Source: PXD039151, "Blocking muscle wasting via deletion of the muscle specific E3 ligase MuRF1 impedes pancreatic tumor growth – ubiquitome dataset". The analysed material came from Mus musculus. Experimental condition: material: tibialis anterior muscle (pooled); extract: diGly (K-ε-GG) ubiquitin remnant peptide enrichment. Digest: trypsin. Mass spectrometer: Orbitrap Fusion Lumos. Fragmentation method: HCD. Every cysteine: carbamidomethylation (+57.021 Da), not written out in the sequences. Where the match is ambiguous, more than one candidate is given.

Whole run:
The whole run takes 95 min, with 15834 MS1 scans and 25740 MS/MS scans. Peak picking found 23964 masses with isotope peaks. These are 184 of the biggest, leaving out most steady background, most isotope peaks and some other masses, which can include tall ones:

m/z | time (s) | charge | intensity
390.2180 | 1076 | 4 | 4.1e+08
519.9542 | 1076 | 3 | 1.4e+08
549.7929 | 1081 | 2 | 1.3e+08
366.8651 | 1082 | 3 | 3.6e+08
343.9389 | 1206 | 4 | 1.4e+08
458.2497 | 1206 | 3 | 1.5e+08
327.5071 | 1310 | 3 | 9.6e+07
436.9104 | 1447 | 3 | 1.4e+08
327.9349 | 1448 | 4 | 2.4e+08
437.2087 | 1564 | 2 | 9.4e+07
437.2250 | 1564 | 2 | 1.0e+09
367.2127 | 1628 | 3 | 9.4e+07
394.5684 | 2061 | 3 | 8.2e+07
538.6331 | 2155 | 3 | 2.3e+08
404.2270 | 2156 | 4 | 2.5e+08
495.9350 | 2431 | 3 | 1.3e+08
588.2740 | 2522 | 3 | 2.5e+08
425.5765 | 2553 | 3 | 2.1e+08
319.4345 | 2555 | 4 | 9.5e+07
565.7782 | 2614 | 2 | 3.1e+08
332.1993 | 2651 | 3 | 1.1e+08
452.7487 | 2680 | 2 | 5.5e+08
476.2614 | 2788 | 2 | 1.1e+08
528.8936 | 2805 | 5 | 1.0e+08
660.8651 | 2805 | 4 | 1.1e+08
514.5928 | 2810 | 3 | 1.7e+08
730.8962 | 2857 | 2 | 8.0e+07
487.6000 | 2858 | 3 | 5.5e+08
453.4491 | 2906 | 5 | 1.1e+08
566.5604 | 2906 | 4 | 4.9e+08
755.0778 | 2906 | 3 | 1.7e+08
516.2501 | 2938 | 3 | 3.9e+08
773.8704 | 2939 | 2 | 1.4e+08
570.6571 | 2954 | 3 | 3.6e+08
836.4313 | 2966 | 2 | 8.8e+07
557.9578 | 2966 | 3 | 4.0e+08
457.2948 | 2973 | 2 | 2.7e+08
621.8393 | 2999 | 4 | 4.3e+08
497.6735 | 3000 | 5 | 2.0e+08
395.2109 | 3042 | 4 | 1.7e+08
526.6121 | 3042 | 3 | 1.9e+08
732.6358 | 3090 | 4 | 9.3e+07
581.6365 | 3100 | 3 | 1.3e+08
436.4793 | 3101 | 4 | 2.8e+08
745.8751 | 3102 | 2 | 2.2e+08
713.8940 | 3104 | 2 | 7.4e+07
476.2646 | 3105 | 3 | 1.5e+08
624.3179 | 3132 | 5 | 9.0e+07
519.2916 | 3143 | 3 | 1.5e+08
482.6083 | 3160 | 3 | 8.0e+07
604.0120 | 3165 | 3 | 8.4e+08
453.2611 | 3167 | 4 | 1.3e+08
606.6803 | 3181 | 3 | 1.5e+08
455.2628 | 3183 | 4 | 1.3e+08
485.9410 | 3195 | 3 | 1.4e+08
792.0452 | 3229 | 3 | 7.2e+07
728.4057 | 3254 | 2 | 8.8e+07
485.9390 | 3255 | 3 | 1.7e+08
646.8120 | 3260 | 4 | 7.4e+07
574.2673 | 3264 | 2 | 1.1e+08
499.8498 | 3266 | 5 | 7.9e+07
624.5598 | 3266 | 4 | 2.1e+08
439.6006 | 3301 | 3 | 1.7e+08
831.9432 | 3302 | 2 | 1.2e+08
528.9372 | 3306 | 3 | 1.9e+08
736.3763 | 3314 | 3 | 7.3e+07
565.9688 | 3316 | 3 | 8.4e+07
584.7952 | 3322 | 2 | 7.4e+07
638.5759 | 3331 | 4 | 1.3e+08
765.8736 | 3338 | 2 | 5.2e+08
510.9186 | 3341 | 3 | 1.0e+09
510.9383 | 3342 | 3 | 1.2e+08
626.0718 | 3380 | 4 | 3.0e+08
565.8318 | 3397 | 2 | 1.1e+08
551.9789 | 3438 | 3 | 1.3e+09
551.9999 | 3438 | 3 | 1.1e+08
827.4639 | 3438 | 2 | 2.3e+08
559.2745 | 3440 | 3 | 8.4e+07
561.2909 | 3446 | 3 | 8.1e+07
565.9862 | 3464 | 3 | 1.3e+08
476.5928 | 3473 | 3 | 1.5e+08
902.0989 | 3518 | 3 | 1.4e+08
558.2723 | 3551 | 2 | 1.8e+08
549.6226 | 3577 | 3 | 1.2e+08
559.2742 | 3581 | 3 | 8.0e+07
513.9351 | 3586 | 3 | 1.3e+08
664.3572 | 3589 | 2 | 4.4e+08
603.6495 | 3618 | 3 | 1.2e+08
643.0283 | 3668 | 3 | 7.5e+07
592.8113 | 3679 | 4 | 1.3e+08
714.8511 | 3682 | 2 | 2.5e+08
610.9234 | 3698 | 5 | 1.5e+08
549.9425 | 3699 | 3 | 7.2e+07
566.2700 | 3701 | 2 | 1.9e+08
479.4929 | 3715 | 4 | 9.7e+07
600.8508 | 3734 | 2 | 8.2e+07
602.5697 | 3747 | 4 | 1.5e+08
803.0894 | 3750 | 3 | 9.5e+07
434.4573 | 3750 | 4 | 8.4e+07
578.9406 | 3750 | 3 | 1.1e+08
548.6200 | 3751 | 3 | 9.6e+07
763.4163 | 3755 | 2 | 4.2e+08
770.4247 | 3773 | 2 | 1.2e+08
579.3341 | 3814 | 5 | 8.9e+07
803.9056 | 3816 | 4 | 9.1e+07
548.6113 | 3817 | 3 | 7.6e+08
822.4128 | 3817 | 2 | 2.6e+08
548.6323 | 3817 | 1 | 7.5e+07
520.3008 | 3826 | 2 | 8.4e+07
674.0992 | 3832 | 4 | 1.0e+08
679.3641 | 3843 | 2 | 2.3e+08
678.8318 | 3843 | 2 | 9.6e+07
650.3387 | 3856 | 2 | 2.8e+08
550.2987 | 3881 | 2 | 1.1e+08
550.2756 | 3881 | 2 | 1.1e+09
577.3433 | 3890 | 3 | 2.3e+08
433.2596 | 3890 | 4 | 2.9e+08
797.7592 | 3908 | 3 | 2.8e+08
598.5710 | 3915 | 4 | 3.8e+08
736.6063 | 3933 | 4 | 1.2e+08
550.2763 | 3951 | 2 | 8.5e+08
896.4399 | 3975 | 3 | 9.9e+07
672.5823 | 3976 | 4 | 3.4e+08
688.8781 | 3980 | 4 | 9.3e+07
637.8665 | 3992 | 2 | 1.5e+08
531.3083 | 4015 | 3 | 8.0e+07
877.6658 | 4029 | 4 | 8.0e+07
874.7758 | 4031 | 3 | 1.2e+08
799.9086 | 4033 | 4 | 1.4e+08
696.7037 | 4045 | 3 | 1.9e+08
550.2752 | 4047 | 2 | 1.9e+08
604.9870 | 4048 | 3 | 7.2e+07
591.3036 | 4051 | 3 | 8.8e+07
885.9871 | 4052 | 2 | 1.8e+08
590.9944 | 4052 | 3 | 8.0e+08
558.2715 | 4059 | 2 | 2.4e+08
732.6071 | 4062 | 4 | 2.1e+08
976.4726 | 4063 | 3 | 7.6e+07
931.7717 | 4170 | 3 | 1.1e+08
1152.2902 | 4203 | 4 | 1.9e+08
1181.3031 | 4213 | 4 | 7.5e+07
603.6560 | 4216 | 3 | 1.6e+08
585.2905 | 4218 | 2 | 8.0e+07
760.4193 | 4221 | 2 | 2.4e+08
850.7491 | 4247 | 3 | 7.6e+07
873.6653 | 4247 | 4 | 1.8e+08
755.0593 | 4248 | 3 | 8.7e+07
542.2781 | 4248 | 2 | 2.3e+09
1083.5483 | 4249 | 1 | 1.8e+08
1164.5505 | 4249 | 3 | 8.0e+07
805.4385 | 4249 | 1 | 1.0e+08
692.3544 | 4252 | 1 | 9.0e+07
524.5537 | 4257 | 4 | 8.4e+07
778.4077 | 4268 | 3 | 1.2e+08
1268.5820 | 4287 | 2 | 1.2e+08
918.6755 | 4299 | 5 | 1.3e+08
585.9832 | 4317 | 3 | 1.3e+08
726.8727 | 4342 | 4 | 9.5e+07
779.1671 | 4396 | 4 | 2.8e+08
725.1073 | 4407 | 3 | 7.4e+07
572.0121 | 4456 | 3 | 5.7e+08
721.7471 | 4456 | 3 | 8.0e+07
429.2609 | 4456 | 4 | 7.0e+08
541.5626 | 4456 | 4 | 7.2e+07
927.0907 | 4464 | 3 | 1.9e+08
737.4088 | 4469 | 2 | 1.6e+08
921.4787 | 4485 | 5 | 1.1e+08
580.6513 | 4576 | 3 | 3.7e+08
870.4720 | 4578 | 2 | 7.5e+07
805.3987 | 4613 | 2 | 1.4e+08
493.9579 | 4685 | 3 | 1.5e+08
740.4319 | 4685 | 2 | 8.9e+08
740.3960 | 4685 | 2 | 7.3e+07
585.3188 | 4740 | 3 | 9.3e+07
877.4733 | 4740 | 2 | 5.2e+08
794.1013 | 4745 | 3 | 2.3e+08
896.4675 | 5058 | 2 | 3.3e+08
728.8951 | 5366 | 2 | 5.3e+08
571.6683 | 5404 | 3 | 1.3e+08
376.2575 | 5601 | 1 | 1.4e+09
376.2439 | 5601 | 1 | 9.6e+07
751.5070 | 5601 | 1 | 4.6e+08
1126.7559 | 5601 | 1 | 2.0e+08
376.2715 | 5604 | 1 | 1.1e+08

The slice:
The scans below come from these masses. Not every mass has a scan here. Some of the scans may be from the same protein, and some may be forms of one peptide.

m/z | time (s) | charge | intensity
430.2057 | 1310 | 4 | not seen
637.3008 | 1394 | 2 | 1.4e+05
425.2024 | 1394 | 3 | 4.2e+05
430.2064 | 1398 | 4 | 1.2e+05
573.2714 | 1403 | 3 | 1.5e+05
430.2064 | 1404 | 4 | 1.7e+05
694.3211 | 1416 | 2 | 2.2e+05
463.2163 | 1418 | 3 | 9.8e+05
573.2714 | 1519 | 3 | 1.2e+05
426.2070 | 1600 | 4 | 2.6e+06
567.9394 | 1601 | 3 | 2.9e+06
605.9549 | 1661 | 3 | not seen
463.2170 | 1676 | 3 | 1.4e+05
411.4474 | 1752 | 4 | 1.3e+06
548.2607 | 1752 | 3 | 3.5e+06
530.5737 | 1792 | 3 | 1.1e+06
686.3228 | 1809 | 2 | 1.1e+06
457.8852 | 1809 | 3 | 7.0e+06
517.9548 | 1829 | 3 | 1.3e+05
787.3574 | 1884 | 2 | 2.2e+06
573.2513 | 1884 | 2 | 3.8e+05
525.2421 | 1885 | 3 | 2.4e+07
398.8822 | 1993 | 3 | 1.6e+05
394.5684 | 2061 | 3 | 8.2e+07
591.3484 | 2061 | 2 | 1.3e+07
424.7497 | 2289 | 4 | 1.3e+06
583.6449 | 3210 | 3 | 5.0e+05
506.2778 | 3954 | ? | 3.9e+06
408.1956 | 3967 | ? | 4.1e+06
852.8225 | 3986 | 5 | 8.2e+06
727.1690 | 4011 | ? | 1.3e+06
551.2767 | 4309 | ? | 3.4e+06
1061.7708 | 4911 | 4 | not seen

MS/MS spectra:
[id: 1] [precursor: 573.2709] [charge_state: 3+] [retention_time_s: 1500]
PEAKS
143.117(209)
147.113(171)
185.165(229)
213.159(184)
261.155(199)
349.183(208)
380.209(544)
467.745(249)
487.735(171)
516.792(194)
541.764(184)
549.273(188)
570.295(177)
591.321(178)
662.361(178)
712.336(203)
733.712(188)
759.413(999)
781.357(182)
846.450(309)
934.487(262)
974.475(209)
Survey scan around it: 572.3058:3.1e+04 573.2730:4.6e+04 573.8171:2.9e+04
Likeliest peptide: KSM(ox)SVYCSPAK(gg)SSR (0.99)
Annotated peaks: y_3 349.183 | y_6^2 380.209 | b_5 549.273 | y_4 591.321 | y_5 662.361 | b_6 712.336 | y_6 759.413 | y_7 846.450

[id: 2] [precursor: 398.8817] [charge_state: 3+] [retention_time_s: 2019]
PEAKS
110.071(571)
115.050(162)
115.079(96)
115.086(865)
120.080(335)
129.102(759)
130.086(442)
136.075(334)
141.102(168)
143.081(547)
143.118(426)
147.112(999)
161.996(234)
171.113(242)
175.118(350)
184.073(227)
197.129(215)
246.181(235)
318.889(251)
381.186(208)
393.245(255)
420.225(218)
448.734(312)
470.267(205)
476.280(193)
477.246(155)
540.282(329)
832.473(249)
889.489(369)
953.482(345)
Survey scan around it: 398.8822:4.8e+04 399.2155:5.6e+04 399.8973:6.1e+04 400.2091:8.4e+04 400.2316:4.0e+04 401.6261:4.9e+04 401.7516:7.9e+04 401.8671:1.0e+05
Likeliest peptide: AAVGNK(gg)M(ox)FVK (0.99)
Annotated peaks: y_2-17^2 115.079 | a_2 115.086 | imm(F) 120.080 | y_1-18 129.102 | y_1-17 130.086 | b_2 143.081 | internal AV-28 143.118 | y_1 147.112 | internal AV 171.113 | y_3^2 197.129 | y_2 246.181 | y_3 393.245 | y_6^2 448.734 | y_7^2 477.246 | y_4 540.282 | y_7-64 889.489 | y_7 953.482

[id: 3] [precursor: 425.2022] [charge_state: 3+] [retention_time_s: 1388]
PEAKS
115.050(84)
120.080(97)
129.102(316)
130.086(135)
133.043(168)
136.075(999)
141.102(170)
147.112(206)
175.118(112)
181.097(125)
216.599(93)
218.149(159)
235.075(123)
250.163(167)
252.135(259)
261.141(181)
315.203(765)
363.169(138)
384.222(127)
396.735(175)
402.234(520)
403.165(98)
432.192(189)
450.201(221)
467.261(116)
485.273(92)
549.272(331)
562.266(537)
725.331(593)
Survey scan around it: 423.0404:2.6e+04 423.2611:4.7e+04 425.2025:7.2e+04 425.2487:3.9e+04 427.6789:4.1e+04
Against scan 1, the neutral mass is about 444.21 Da lighter. Shared peaks include that scan's b_5. Shifted by that mass: that scan's y_4 to 147.112 (y_1 here), y_5 to 218.149 (y_2 here), y_6 to 315.203 (y_3 here), y_7 to 402.234 (y_4 here).
Likeliest peptide: KSM(ox)SVYCSPAK (0.99)
Annotated peaks: y_1-18 129.102 | y_1-17 130.086 | imm(C(cam)) 133.043 | imm(Y) 136.075 | y_1 147.112 | b_4-18^2 216.599 | y_2 218.149 | internal SM(ox) 235.075 | y_3 315.203 | b_3 363.169 | y_4-18 384.222 | y_4 402.234 | b_4-18 432.192 | b_4 450.201 | b_5-64 485.273 | b_5 549.272 | y_5 562.266 | y_6 725.331

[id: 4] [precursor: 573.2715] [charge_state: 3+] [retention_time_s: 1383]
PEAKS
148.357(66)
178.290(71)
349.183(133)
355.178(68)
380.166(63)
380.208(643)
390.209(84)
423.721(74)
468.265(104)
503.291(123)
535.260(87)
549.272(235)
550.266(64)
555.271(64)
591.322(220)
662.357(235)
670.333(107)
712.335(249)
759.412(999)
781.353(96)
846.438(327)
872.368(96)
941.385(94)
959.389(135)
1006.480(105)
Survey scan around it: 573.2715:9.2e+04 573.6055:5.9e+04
The same precursor as scan 1, but 2 min earlier. Shared peaks include scan 1's b_5, b_6, y_3, y_4, y_5, y_6, y_6^2 and y_7.
Likeliest peptide: KSM(ox)SVYCSPAK(gg)SSR (0.99)
Annotated peaks: y_3 349.183 | y_6^2 380.208 | y_7^2 423.721 | b_5 549.272 | y_4 591.322 | y_5 662.357 | b_6 712.335 | y_6 759.412 | y_7 846.438 | b_7 872.368 | b_8-18 941.385 | b_8 959.389 | y_8 1006.480

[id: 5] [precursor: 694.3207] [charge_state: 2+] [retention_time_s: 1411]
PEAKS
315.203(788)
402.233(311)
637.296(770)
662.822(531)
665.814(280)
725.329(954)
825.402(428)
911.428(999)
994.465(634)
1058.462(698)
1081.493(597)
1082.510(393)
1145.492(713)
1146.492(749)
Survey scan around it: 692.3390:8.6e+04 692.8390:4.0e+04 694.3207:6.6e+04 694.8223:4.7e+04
Relative to scan 3, the neutral mass is about 114.04 Da heavier. The peaks in common include scan 3's y_3, y_4 and y_6.
Likeliest peptide: K(gg)SM(ox)SVYCSPAK (0.99)
Annotated peaks: y_3 315.203 | y_4 402.233 | y_6 725.329 | y_8 911.428 | y_9-64 994.465 | y_9 1058.462 | y_10-64 1081.493 | y_10 1145.492 | y_10 iso1 1146.492

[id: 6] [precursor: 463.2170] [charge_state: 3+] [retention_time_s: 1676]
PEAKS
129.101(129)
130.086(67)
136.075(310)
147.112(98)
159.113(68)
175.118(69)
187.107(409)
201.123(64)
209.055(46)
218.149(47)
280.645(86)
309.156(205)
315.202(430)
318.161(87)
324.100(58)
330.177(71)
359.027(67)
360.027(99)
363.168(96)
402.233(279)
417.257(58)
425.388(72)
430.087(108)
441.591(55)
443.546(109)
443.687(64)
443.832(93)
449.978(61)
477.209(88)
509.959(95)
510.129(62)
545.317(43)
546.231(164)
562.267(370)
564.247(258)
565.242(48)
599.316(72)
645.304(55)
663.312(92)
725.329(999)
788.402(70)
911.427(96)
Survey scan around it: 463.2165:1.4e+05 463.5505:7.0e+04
The same neutral mass as scan 5, at another charge, but 4 min later. Shared peaks include scan 5's y_3, y_4, y_6 and y_8.
Likeliest peptide: K(gg)SM(ox)SVYCSPAK (0.99)
Annotated peaks: y_1-18 129.101 | y_1-17 130.086 | imm(Y) 136.075 | y_1 147.112 | internal SV-28 159.113 | internal SV 187.107 | y_2-17 201.123 | y_2 218.149 | y_3 315.202 | internal YC 324.100 | b_2 330.177 | y_6^2 363.168 | y_4 402.233 | b_3 477.209 | b_4-18 546.231 | y_5 562.267 | b_4 564.247 | b_5-64 599.316 | b_5-18 645.304 | b_5 663.312 | y_6 725.329 | y_8 911.427

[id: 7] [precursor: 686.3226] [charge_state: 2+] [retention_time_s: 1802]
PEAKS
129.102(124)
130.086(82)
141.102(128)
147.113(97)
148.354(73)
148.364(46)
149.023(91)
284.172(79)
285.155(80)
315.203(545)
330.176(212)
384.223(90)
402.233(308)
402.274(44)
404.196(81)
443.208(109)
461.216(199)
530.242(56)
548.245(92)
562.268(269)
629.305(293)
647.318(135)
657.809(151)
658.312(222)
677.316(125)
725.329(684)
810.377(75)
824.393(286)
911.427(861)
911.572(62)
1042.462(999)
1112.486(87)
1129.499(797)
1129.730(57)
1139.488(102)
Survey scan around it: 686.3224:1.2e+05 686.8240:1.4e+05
Against scan 5, this peptide measures about 16.00 Da lighter. The peaks in common include that scan's y_3, y_4, y_6 and y_8. Moved by the same mass: that scan's y_9 to 1042.462, y_10 to 1129.499.
Likeliest peptide: K(gg)SMSVYCSPAK (0.99)
Annotated peaks: y_1-18 129.102 | y_1-17 130.086 | y_1 147.113 | y_3 315.203 | b_2 330.176 | y_4-18 384.223 | y_4 402.233 | b_3-18 443.208 | b_3 461.216 | b_4-18 530.242 | b_4 548.245 | y_5 562.268 | b_5-18 629.305 | b_5 647.318 | precursor-18^2 677.316 | y_6 725.329 | b_6 810.377 | y_7 824.393 | y_8 911.427 | y_9 1042.462 | y_10-17 1112.486 | y_10 1129.499

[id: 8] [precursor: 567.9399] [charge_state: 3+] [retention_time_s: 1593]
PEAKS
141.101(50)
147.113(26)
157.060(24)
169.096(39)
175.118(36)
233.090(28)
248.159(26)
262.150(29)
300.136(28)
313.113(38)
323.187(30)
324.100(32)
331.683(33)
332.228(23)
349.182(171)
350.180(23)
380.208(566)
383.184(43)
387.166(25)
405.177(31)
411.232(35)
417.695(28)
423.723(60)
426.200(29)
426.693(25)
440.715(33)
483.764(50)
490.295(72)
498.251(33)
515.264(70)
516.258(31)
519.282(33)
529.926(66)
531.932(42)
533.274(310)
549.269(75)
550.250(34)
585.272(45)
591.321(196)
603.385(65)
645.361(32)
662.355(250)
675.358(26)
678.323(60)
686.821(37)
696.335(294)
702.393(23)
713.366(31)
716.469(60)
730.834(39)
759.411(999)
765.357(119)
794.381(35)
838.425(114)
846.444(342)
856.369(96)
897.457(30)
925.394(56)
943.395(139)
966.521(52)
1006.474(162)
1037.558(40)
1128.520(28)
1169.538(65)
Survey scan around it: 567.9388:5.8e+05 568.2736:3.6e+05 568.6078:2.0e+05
Relative to scan 1, this peptide measures about 15.99 Da lighter. Recurring here: that scan's y_3, y_4, y_5, y_6, y_6^2 and y_7. Moved by the same mass: that scan's b_5 to 533.274, b_6 to 696.335.
Likeliest peptide: KSMSVYCSPAK(gg)SSR (0.99)
Annotated peaks: internal PA-28 141.101 | internal PA 169.096 | y_1 175.118 | y_2 262.150 | internal YC 324.100 | y_5^2 331.683 | y_3 349.182 | y_6^2 380.208 | internal SMSV 405.177 | internal PAK(gg) 411.232 | y_7^2 423.723 | b_5-18 515.264 | b_5 533.274 | y_9^2 585.272 | y_4 591.321 | y_5 662.355 | y_11^2 678.323 | b_6 696.335 | y_6 759.411 | y_7 846.444 | b_7 856.369 | b_8-18 925.394 | b_8 943.395 | y_8 1006.474 | y_9 1169.538

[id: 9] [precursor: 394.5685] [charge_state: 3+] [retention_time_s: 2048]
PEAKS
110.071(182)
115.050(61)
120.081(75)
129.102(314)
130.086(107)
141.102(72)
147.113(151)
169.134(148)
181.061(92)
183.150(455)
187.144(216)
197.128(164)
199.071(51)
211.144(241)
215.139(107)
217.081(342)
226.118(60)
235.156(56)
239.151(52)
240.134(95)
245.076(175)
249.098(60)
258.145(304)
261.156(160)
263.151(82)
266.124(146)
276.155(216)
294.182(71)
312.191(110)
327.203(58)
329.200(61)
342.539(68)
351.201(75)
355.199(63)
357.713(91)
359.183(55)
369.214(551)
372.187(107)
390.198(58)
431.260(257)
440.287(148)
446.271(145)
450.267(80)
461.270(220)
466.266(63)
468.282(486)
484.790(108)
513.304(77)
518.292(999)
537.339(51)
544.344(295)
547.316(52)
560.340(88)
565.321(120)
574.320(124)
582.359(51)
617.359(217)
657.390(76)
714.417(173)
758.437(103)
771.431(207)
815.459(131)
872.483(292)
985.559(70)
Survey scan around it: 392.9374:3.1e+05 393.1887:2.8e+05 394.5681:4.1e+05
Likeliest peptide: VPLTGPVK(gg)EK (0.99)
Annotated peaks: y_1-18 129.102 | y_1-17 130.086 | y_1 147.113 | a_2 169.134 | b_2 197.128 | y_2-18 258.145 | y_2 276.155 | internal PLT-18 294.182 | internal PLT 312.191 | internal TGPV 355.199 | y_5^2 357.713 | internal PLTG 369.214 | a_5 440.287 | b_5-18 450.267 | internal PLTGP 466.266 | b_5 468.282 | y_3 518.292 | b_6-18 547.316 | y_4 617.359 | y_5 714.417 | y_6 771.431 | y_7 872.483 | y_8 985.559

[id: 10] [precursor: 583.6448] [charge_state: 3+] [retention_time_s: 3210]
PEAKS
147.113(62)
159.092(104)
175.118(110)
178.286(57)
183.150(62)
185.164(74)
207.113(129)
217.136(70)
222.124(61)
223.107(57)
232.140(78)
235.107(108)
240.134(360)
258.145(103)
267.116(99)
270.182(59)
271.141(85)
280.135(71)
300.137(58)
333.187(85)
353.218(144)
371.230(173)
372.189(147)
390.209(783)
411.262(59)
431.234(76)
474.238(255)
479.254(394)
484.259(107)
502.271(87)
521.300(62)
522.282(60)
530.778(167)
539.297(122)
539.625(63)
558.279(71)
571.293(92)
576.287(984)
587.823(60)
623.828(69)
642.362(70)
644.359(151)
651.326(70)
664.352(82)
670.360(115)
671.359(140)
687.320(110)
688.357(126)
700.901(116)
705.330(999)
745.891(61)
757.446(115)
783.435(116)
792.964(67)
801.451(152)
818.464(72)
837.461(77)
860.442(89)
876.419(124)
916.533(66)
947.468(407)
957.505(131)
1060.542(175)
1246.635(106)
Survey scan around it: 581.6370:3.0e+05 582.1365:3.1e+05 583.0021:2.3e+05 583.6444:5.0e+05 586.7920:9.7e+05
Likeliest peptide: EKIMSVIK(gg)EWGTGR selected as M+1 (0.99)
Annotated peaks: imm(W) 159.092 | y_1 175.118 | y_2 232.140 | b_2-18 240.134 | b_2 258.145 | y_5-17^2 280.135 | y_3 333.187 | b_3-18 353.218 | b_3 371.230 | internal K(gg)E 372.189 | y_4 390.209 | internal IMSV 431.234 | y_7^2 474.238 | b_4-18 484.259 | b_4 502.271 | y_8^2 530.778 | y_5-18 558.279 | b_5-18 571.293 | y_5 576.287 | y_10^2 623.828 | b_6-18 670.360 | b_6-18 iso1 671.359 | y_6-18 687.320 | y_6 705.330 | y_12^2 745.891 | b_7-18 783.435 | b_7 801.451 | y_7 947.468 | y_8 1060.542

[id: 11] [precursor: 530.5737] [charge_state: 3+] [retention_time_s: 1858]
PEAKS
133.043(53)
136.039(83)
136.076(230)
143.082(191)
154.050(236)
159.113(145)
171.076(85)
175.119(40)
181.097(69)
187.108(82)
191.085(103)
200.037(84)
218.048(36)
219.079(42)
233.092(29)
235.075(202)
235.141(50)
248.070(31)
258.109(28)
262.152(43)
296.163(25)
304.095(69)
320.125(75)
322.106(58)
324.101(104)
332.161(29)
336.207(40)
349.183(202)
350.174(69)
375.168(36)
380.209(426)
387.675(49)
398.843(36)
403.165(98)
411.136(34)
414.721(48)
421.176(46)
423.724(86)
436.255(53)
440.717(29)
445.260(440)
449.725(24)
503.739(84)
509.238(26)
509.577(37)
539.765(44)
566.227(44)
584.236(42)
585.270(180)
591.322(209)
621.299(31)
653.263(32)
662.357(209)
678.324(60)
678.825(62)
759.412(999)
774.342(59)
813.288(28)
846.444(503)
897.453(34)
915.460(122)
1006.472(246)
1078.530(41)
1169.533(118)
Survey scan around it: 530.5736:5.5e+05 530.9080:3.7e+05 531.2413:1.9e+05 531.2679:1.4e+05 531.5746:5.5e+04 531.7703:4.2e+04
Relative to scan 1, this peptide measures about 128.09 Da lighter. The peaks in common include scan 1's y_3, y_4, y_5, y_6, y_6^2 and y_7. Shifted by that mass: scan 1's b_5 to 421.176 (b_4 here), b_6 to 584.236 (b_5 here).
Likeliest peptide: SM(ox)SVYCSPAK(gg)SSR (0.99)
Annotated peaks: imm(C(cam)) 133.043 | imm(Y) 136.076 | internal SV-28 159.113 | b_2-64 171.076 | y_1 175.119 | internal SV 187.108 | b_2 235.075 | internal CS 248.070 | b_3-64 258.109 | y_2 262.152 | y_4^2 296.163 | b_3-18 304.095 | b_3 322.106 | internal YC 324.101 | y_3-17 332.161 | y_3 349.183 | y_6^2 380.209 | b_4-18 403.165 | internal YCS 411.136 | y_7-18^2 414.721 | b_4 421.176 | y_7^2 423.724 | y_8^2 503.739 | precursor-64^3 509.238 | precursor-64^3 iso1 509.577 | b_5-18 566.227 | b_5 584.236 | y_9^2 585.270 | y_4 591.322 | y_5 662.357 | y_11^2 678.324 | y_11^2 iso1 678.825 | y_6 759.412 | b_7-18 813.288 | y_7 846.444 | y_8 1006.472 | y_9 1169.533

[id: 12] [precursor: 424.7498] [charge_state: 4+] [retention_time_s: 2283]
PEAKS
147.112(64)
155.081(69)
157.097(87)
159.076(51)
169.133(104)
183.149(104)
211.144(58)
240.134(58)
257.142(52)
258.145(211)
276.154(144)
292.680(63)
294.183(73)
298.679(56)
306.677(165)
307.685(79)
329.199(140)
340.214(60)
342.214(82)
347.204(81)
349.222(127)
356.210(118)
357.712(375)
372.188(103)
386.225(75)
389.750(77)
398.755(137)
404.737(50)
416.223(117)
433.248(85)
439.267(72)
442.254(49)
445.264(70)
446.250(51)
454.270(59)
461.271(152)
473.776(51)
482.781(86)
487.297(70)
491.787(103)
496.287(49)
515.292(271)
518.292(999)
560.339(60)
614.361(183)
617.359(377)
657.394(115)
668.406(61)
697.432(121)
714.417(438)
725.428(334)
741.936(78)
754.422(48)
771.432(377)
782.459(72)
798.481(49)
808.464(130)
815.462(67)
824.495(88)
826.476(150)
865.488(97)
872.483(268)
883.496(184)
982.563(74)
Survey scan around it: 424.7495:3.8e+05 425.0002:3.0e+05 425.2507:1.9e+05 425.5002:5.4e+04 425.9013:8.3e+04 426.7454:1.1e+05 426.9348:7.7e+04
Relative to scan 9, this peptide measures about 514.29 Da heavier. The peaks in common include that scan's y_1, y_2, y_3, y_4, y_5, y_5^2, y_6 and y_7. Shifted by that mass: that scan's b_5 to 982.563 (b_10 here).
Likeliest peptide: VGTTRVPLTGPVK(gg)EK (0.99)
Annotated peaks: y_1 147.112 | internal GP 155.081 | b_2 157.097 | internal GT 159.076 | internal PL-28 183.149 | internal PL 211.144 | b_3-18 240.134 | b_3 258.145 | y_2 276.154 | b_6-18^2 298.679 | b_6^2 307.685 | y_8^3 329.199 | internal VK(gg) 342.214 | b_7-18^2 347.204 | b_7^2 356.210 | y_5^2 357.712 | internal K(gg)E 372.188 | y_6^2 386.225 | internal GTTR 416.223 | internal PVK(gg) 439.267 | b_9-18^2 454.270 | b_10-18^2 482.781 | a_5 487.297 | b_10^2 491.787 | internal GPVK(gg) 496.287 | b_5 515.292 | y_3 518.292 | b_6 614.361 | y_4 617.359 | y_5 714.417 | y_6 771.432 | b_8 824.495 | y_7 872.483 | b_10 982.563

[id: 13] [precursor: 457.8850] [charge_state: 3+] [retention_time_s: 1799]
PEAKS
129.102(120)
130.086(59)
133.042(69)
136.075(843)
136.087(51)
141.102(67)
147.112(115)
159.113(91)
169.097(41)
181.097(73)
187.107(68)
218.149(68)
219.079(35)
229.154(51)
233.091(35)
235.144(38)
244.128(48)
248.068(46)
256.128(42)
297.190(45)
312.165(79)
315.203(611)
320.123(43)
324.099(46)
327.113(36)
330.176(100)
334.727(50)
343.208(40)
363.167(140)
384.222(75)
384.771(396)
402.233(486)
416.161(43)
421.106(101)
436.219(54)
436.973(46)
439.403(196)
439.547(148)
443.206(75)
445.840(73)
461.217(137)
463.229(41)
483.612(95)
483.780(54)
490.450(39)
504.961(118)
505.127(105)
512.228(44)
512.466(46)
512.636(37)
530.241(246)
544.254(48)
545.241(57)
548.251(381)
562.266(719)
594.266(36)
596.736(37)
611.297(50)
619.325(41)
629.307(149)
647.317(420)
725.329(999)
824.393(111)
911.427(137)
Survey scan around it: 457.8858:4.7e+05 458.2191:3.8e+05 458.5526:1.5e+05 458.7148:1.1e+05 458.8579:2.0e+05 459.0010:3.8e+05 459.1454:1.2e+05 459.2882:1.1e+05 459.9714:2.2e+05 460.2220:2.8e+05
The same neutral mass as scan 7, at another charge and at about the same time. Recurring here: scan 7's b_5, y_1, y_3, y_4, y_5, y_6, y_7 and y_8.
Likeliest peptide: K(gg)SMSVYCSPAK (0.99)
Annotated peaks: y_1-18 129.102 | y_1-17 130.086 | imm(C(cam)) 133.042 | imm(Y) 136.075 | internal PA-28 141.102 | y_1 147.112 | internal SV-28 159.113 | internal PA 169.097 | internal SV 187.107 | y_2 218.149 | internal SM 219.079 | internal CS 248.068 | internal SPA 256.128 | y_3-18 297.190 | b_2-18 312.165 | y_3 315.203 | internal YC 324.099 | b_2 330.176 | y_6^2 363.167 | y_4-18 384.222 | y_4 402.233 | internal CSPA 416.161 | b_3-18 443.206 | b_3 461.217 | b_4-18 530.241 | y_5-18 544.254 | y_5-17 545.241 | b_4 548.251 | y_5 562.266 | a_5 619.325 | b_5-18 629.307 | b_5 647.317 | y_6 725.329 | y_7 824.393 | y_8 911.427

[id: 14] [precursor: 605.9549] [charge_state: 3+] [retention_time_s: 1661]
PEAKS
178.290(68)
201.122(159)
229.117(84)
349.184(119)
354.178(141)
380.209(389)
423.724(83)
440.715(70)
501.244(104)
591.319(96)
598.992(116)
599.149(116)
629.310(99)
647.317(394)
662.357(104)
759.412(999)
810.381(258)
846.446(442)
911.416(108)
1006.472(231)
Relative to scan 8, the neutral mass is about 114.05 Da heavier. Recurring here: that scan's y_3, y_4, y_5, y_6, y_6^2, y_7, y_7^2 and y_8. Moved by the same mass: that scan's b_5 to 647.317, b_6 to 810.381.
Likeliest peptide: K(gg)SMSVYCSPAK(gg)SSR (0.70)
Annotated peaks: y_3 349.184 | y_6^2 380.209 | y_7^2 423.724 | y_4 591.319 | b_5-18 629.310 | b_5 647.317 | y_5 662.357 | y_6 759.412 | b_6 810.381 | y_7 846.446 | y_8 1006.472

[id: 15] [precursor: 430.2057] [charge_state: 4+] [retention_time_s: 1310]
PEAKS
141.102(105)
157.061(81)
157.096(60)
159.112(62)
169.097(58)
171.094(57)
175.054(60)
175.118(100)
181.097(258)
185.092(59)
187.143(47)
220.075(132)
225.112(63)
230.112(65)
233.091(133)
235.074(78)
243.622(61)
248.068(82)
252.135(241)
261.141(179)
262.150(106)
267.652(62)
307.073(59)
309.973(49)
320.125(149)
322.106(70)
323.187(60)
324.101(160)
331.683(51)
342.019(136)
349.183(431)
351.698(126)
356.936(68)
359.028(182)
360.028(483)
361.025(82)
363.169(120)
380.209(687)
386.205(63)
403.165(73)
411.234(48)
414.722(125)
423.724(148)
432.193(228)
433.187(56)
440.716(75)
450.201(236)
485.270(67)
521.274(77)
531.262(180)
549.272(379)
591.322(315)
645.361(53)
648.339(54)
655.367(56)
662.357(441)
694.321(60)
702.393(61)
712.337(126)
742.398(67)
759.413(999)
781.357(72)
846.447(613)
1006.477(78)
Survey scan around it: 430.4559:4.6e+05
The same neutral mass as scan 4, in a different charge state. Shared peaks include that scan's y_3, y_4, y_5, y_6, y_6^2, y_7, y_7^2 and y_8.
Likeliest peptide: KSM(ox)SVYCSPAK(gg)SSR (0.99)
Annotated peaks: internal PA-28 141.102 | internal SP-28 157.096 | internal PA 169.097 | y_1 175.118 | internal SP 185.092 | internal CS-28 220.075 | internal SM(ox) 235.074 | internal CS 248.068 | y_2 262.150 | internal SM(ox)S 322.106 | internal YC 324.101 | y_5^2 331.683 | y_3 349.183 | b_3 363.169 | y_6^2 380.209 | b_4-64 386.205 | internal PAK(gg) 411.234 | y_7-18^2 414.722 | y_7^2 423.724 | b_4-18 432.193 | b_4 450.201 | b_5-64 485.270 | a_5 521.274 | b_5-18 531.262 | b_5 549.272 | y_4 591.322 | b_6-64 648.339 | y_5 662.357 | b_6-18 694.321 | b_6 712.337 | y_6 759.413 | y_7 846.447 | y_8 1006.477

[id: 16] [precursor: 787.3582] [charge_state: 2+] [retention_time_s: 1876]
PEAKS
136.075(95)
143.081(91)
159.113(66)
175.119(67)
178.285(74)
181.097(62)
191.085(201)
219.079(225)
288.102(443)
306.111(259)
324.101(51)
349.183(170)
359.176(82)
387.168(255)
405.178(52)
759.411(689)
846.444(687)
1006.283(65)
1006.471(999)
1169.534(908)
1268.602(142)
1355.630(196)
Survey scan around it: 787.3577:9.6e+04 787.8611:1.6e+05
Relative to scan 11, this peptide measures about 16.00 Da lighter. The peaks in common include that scan's y_1, y_3, y_6, y_7, y_8 and y_9. Moved by the same mass: scan 11's b_2 to 219.079, b_3 to 306.111, b_4 to 405.178.
Likeliest peptide: SMSVYCSPAK(gg)SSR (0.99)
Annotated peaks: imm(Y) 136.075 | y_1 175.119 | a_2 191.085 | b_2 219.079 | b_3-18 288.102 | b_3 306.111 | internal YC 324.101 | y_3 349.183 | b_4-18 387.168 | b_4 405.178 | y_6 759.411 | y_7 846.444 | y_8 1006.471 | y_9 1169.534 | y_10 1268.602 | y_11 1355.630

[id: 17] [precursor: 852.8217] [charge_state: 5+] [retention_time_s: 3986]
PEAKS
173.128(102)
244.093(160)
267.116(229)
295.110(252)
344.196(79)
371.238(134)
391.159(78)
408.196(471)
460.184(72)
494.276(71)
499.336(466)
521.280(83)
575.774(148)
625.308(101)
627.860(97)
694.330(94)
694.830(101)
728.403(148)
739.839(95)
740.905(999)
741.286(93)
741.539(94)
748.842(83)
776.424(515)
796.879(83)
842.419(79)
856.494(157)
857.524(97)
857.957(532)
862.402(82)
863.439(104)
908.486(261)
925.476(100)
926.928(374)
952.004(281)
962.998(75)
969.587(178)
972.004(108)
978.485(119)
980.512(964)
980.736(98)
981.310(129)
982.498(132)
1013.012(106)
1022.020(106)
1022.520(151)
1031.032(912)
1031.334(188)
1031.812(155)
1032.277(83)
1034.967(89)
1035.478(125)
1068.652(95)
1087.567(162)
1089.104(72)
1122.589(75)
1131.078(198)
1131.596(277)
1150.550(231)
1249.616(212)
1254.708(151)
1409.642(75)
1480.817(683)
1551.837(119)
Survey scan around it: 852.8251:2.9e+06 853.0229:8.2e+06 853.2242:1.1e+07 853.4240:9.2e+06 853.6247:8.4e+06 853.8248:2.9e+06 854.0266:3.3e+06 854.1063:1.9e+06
Likeliest peptide: M(ox)FIIDKVDGDVCSLNEFSITGSTYAPEGEVLKNDKPVR (0.99)
Annotated peaks: internal NE 244.093 | a_2 267.116 | b_2 295.110 | b_3-64 344.196 | y_3 371.238 | internal NEF 391.159 | b_3 408.196 | y_13^3 494.276 | y_4 499.336 | b_4 521.280 | b_10^2 575.774 | b_11^2 625.308 | y_11^2 627.860 | y_6 728.403 | b_13-18^2 739.839 | y_13^2 740.905 | b_13^2 748.842 | y_14^2 776.424 | b_14-17^2 796.879 | y_7 856.494 | y_15^2 857.957 | b_15^2 862.402 | y_16^2 908.486 | b_16^2 926.928 | y_17^2 952.004 | y_8 969.587 | y_18-17^2 972.004 | b_8 978.485 | y_18^2 980.512 | y_19-18^2 1022.020 | y_19-17^2 1022.520 | y_19^2 1031.032 | b_18-18^2 1034.967 | b_18-17^2 1035.478 | y_9 1068.652 | y_20^2 1087.567 | y_21-17^2 1122.589 | y_21^2 1131.078 | b_10 1150.550 | b_11 1249.616 | y_11 1254.708 | b_12 1409.642 | y_13 1480.817 | y_14 1551.837

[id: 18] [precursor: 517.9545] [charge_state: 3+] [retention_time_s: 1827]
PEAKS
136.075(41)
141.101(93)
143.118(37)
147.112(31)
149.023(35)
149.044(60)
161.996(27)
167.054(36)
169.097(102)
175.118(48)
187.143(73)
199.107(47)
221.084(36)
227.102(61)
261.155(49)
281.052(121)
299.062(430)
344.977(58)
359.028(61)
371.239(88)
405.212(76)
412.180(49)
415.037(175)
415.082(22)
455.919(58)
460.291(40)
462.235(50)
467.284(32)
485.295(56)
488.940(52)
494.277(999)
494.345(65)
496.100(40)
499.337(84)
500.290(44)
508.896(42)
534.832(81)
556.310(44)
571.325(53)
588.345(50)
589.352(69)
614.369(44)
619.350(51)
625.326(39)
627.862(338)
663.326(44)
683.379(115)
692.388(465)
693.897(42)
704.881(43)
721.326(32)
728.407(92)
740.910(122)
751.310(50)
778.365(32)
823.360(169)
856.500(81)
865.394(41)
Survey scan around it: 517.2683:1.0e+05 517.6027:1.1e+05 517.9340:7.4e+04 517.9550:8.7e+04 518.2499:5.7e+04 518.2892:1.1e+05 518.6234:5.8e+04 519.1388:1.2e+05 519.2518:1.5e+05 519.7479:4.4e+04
Compared with scan 17, this peptide measures about 2708.23 Da lighter. Shared peaks include scan 17's y_3, y_4, y_6, y_7, y_11^2, y_13^2 and y_13^3.
Likeliest peptide: APEGEVLKNDKPVR (0.99)
Annotated peaks: a_2 141.101 | b_2 169.097 | y_1 175.118 | y_3 371.239 | y_8^2 485.295 | y_13^3 494.277 | y_4 499.337 | y_9^2 534.832 | y_5 614.369 | y_11-17^2 619.350 | y_11^2 627.862 | y_12-18^2 683.379 | y_12^2 692.388 | y_6 728.407 | y_13^2 740.910 | y_7 856.500

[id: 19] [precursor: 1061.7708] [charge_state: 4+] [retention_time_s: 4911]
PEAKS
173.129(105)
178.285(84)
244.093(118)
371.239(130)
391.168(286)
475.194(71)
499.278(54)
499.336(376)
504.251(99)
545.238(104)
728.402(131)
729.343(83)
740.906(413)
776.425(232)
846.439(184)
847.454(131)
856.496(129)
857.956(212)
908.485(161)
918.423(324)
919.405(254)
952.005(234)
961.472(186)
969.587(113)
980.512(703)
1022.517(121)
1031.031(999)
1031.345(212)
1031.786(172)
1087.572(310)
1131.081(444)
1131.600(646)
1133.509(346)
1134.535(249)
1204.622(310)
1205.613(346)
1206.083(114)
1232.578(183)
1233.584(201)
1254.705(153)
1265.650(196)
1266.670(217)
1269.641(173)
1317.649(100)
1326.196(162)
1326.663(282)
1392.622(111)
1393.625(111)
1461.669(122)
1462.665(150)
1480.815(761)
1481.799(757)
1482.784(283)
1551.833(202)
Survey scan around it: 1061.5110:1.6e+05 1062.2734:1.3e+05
Against scan 17, the neutral mass is about 16.02 Da lighter. The peaks in common include scan 17's y_14^2, y_15^2, y_16^2, y_17^2, y_18^2, y_19^2, y_20^2 and y_21^2. Moved by the same mass: that scan's b_10 to 1134.535, b_12 to 1393.625.
Likeliest peptide: MFIIDKVDGDVCSLNEFSITGSTYAPEGEVLKNDKPVR (0.90)
Annotated peaks: internal NE 244.093 | y_3 371.239 | internal CSLN 475.194 | y_4 499.336 | y_6 728.402 | y_13^2 740.906 | y_14^2 776.425 | y_23^3 846.439 | y_7 856.496 | y_15^2 857.956 | y_16^2 908.485 | y_17^2 952.005 | y_8 969.587 | y_18^2 980.512 | y_19-17^2 1022.517 | y_19^2 1031.031 | y_20^2 1087.572 | y_21^2 1131.081 | b_10 1134.535 | y_22^2 1204.622 | b_22-18^2 1206.083 | y_11 1254.705 | y_24-17^2 1317.649 | b_12 1393.625 | b_13-18 1462.665 | y_13 1480.815 | y_14 1551.833

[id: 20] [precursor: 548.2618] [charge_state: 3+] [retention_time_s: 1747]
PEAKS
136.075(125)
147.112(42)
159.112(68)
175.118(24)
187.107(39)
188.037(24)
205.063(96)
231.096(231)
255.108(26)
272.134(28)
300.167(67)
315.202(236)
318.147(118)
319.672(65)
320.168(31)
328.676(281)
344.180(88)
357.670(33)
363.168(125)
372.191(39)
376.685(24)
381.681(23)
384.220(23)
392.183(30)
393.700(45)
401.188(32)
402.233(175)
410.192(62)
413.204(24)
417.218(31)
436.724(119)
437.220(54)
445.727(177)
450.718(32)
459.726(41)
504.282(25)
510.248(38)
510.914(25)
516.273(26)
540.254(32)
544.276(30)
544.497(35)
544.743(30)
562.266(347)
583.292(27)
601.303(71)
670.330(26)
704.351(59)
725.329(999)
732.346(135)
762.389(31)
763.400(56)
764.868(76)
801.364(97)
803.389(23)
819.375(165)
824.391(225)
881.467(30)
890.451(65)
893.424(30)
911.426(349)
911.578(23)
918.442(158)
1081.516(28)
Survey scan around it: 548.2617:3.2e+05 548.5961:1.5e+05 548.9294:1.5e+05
Compared with scan 13, this peptide measures about 271.13 Da heavier. Recurring here: scan 13's y_1, y_3, y_4, y_5, y_6, y_6^2, y_7 and y_8. Shifted by that mass: that scan's b_2 to 601.303 (b_4 here), b_3 to 732.346 (b_5 here), b_4 to 819.375 (b_6 here), b_5 to 918.442 (b_7 here).
Likeliest peptide: DRK(gg)SMSVYCSPAK (0.99)
Annotated peaks: imm(Y) 136.075 | y_1 147.112 | internal SV-28 159.112 | internal SV 187.107 | b_2-17 255.108 | b_2 272.134 | y_3 315.202 | internal MSV 318.147 | b_5-18^2 357.670 | y_6^2 363.168 | y_4-18 384.220 | b_6-18^2 401.188 | y_4 402.233 | b_6^2 410.192 | b_7-18^2 450.718 | b_7^2 459.726 | y_5 562.266 | b_4-18 583.292 | b_4 601.303 | a_5 704.351 | y_6 725.329 | b_5 732.346 | b_6-18 801.364 | b_6 819.375 | y_7 824.391 | a_7 890.451 | y_8-18 893.424 | y_8 911.426 | b_7 918.442 | b_8 1081.516

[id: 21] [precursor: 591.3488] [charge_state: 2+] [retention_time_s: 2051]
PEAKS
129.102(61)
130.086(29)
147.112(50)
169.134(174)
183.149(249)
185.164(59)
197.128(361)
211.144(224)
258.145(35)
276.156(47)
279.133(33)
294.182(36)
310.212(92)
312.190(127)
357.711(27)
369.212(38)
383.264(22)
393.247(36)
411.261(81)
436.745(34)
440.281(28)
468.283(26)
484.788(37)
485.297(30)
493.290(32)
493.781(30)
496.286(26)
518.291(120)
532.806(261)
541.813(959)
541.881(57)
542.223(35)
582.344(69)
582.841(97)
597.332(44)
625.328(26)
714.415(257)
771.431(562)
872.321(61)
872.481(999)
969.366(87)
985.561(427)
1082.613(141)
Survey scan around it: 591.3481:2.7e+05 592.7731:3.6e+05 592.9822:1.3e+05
The same neutral mass as scan 9, in a different charge state and at about the same time. The peaks in common include scan 9's y_1, y_2, y_3, y_5, y_5^2, y_6, y_7 and y_8.
Likeliest peptide: VPLTGPVK(gg)EK (0.99)
Annotated peaks: y_1-18 129.102 | y_1-17 130.086 | y_1 147.112 | a_2 169.134 | internal PL-28 183.149 | b_2 197.128 | internal PL 211.144 | y_2-18 258.145 | y_2 276.156 | internal PLT-18 294.182 | b_3 310.212 | internal PLT 312.190 | y_5^2 357.711 | internal PLTG 369.212 | a_4 383.264 | b_4-18 393.247 | b_4 411.261 | y_7^2 436.745 | b_5 468.283 | y_8^2 493.290 | internal GPVK(gg) 496.286 | y_3 518.291 | y_9-18^2 532.806 | y_9^2 541.813 | precursor-18^2 582.344 | precursor-17^2 582.841 | y_5 714.415 | y_6 771.431 | y_7 872.481 | y_8 985.561 | y_9 1082.613

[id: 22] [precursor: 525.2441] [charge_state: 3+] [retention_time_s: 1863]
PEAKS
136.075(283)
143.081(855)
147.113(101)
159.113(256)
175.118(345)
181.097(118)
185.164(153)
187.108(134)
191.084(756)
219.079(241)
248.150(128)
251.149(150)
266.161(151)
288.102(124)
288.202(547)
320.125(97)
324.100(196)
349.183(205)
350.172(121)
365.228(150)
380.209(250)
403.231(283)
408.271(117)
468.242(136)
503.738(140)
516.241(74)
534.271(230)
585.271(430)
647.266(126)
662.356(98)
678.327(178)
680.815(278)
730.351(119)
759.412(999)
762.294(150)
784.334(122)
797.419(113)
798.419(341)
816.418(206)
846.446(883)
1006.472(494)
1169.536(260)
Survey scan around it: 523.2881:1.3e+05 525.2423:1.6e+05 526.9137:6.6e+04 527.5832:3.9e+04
The same neutral mass as scan 16, at another charge and at about the same time. The peaks in common include scan 16's b_2, y_1, y_3, y_6, y_7, y_8 and y_9.
Likeliest peptide: SMSVYCSPAK(gg)SSR (0.99)
Annotated peaks: imm(Y) 136.075 | internal SV-28 159.113 | y_1 175.118 | internal SV 187.108 | a_2 191.084 | b_2 219.079 | b_3-18 288.102 | internal YC 324.100 | y_3 349.183 | internal SVY 350.172 | y_6^2 380.209 | y_8^2 503.738 | y_9^2 585.271 | y_5 662.356 | y_11^2 678.327 | y_6 759.412 | y_7 846.446 | y_8 1006.472 | y_9 1169.536

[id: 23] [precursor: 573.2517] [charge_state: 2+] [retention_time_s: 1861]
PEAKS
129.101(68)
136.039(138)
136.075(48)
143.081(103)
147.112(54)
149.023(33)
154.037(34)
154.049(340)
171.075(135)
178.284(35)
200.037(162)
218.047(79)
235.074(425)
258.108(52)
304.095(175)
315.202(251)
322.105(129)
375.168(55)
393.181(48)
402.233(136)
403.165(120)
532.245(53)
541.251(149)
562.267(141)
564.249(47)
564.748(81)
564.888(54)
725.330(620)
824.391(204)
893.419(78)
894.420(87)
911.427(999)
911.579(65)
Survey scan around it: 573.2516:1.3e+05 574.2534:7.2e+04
Relative to scan 3, this peptide measures about 128.10 Da lighter. The peaks in common include scan 3's y_1, y_3, y_4, y_5 and y_6. Moved by the same mass: scan 3's b_3 to 235.074 (b_2 here), b_4 to 322.105 (b_3 here).
Likeliest peptide: SM(ox)SVYCSPAK (0.99)
Annotated peaks: y_1-18 129.101 | imm(Y) 136.075 | y_1 147.112 | b_2-64 171.075 | b_2 235.074 | b_3-64 258.108 | b_3-18 304.095 | y_3 315.202 | b_3 322.105 | y_4 402.233 | b_4-18 403.165 | precursor-64^2 541.251 | y_5 562.267 | precursor-18^2 564.249 | y_6 725.330 | y_7 824.391 | y_8-18 893.419 | y_8-18 iso1 894.420 | y_8 911.427

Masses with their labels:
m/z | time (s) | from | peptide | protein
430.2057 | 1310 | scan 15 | KSM(ox)SVYCSPAK(gg)SSR | Atp2a1
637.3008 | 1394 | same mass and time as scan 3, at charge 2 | KSM(ox)SVYCSPAK | Atp2a1
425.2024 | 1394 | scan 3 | KSM(ox)SVYCSPAK | Atp2a1
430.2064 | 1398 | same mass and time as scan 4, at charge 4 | KSM(ox)SVYCSPAK(gg)SSR | Atp2a1
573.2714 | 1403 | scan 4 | KSM(ox)SVYCSPAK(gg)SSR | Atp2a1
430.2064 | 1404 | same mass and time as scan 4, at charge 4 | KSM(ox)SVYCSPAK(gg)SSR | Atp2a1
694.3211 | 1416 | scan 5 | K(gg)SM(ox)SVYCSPAK | Atp2a1
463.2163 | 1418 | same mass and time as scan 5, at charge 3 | K(gg)SM(ox)SVYCSPAK | Atp2a1
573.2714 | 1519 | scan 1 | KSM(ox)SVYCSPAK(gg)SSR | Atp2a1
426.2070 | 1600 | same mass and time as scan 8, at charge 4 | KSMSVYCSPAK(gg)SSR | Atp2a1
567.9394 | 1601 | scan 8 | KSMSVYCSPAK(gg)SSR | Atp2a1
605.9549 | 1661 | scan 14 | K(gg)SMSVYCSPAK(gg)SSR (uncertain) | Atp2a1, if the peptide is right
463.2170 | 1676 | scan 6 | K(gg)SM(ox)SVYCSPAK | Atp2a1
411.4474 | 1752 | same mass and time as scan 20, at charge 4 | DRK(gg)SMSVYCSPAK | Atp2a1
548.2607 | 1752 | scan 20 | DRK(gg)SMSVYCSPAK | Atp2a1
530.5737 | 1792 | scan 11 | SM(ox)SVYCSPAK(gg)SSR | Atp2a1
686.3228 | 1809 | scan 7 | K(gg)SMSVYCSPAK | Atp2a1
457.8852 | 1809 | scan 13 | K(gg)SMSVYCSPAK | Atp2a1
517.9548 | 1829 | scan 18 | APEGEVLKNDKPVR | Atp2a1
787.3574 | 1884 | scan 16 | SMSVYCSPAK(gg)SSR | Atp2a1
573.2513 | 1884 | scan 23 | SM(ox)SVYCSPAK | Atp2a1
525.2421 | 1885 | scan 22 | SMSVYCSPAK(gg)SSR | Atp2a1
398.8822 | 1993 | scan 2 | AAVGNK(gg)M(ox)FVK | Atp2a1
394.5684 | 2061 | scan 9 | VPLTGPVK(gg)EK | Atp2a1
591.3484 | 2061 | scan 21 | VPLTGPVK(gg)EK | Atp2a1
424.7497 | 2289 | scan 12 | VGTTRVPLTGPVK(gg)EK | Atp2a1
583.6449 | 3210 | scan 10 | EKIMSVIK(gg)EWGTGR selected as M+1 | Atp2a1
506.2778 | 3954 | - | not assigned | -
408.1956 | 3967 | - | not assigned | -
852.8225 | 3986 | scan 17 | M(ox)FIIDKVDGDVCSLNEFSITGSTYAPEGEVLKNDKPVR | Atp2a1
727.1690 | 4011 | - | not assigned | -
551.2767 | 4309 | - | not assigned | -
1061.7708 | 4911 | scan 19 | MFIIDKVDGDVCSLNEFSITGSTYAPEGEVLKNDKPVR | Atp2a1

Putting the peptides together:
- Scans 1, 2, 3, 4, 5, 6, 7, 8, 9, 10, 11, 12, 13, 15, 16, 17, 18, 19, 20, 21, 22 and 23: 11 peptides of Sarcoplasmic/endoplasmic reticulum calcium ATPase 1 (Atp2a1, Q8R429). These scans cover residues 366-403, 490-515 and 530-556 of its 994 residues. Scan 14 may belong here too.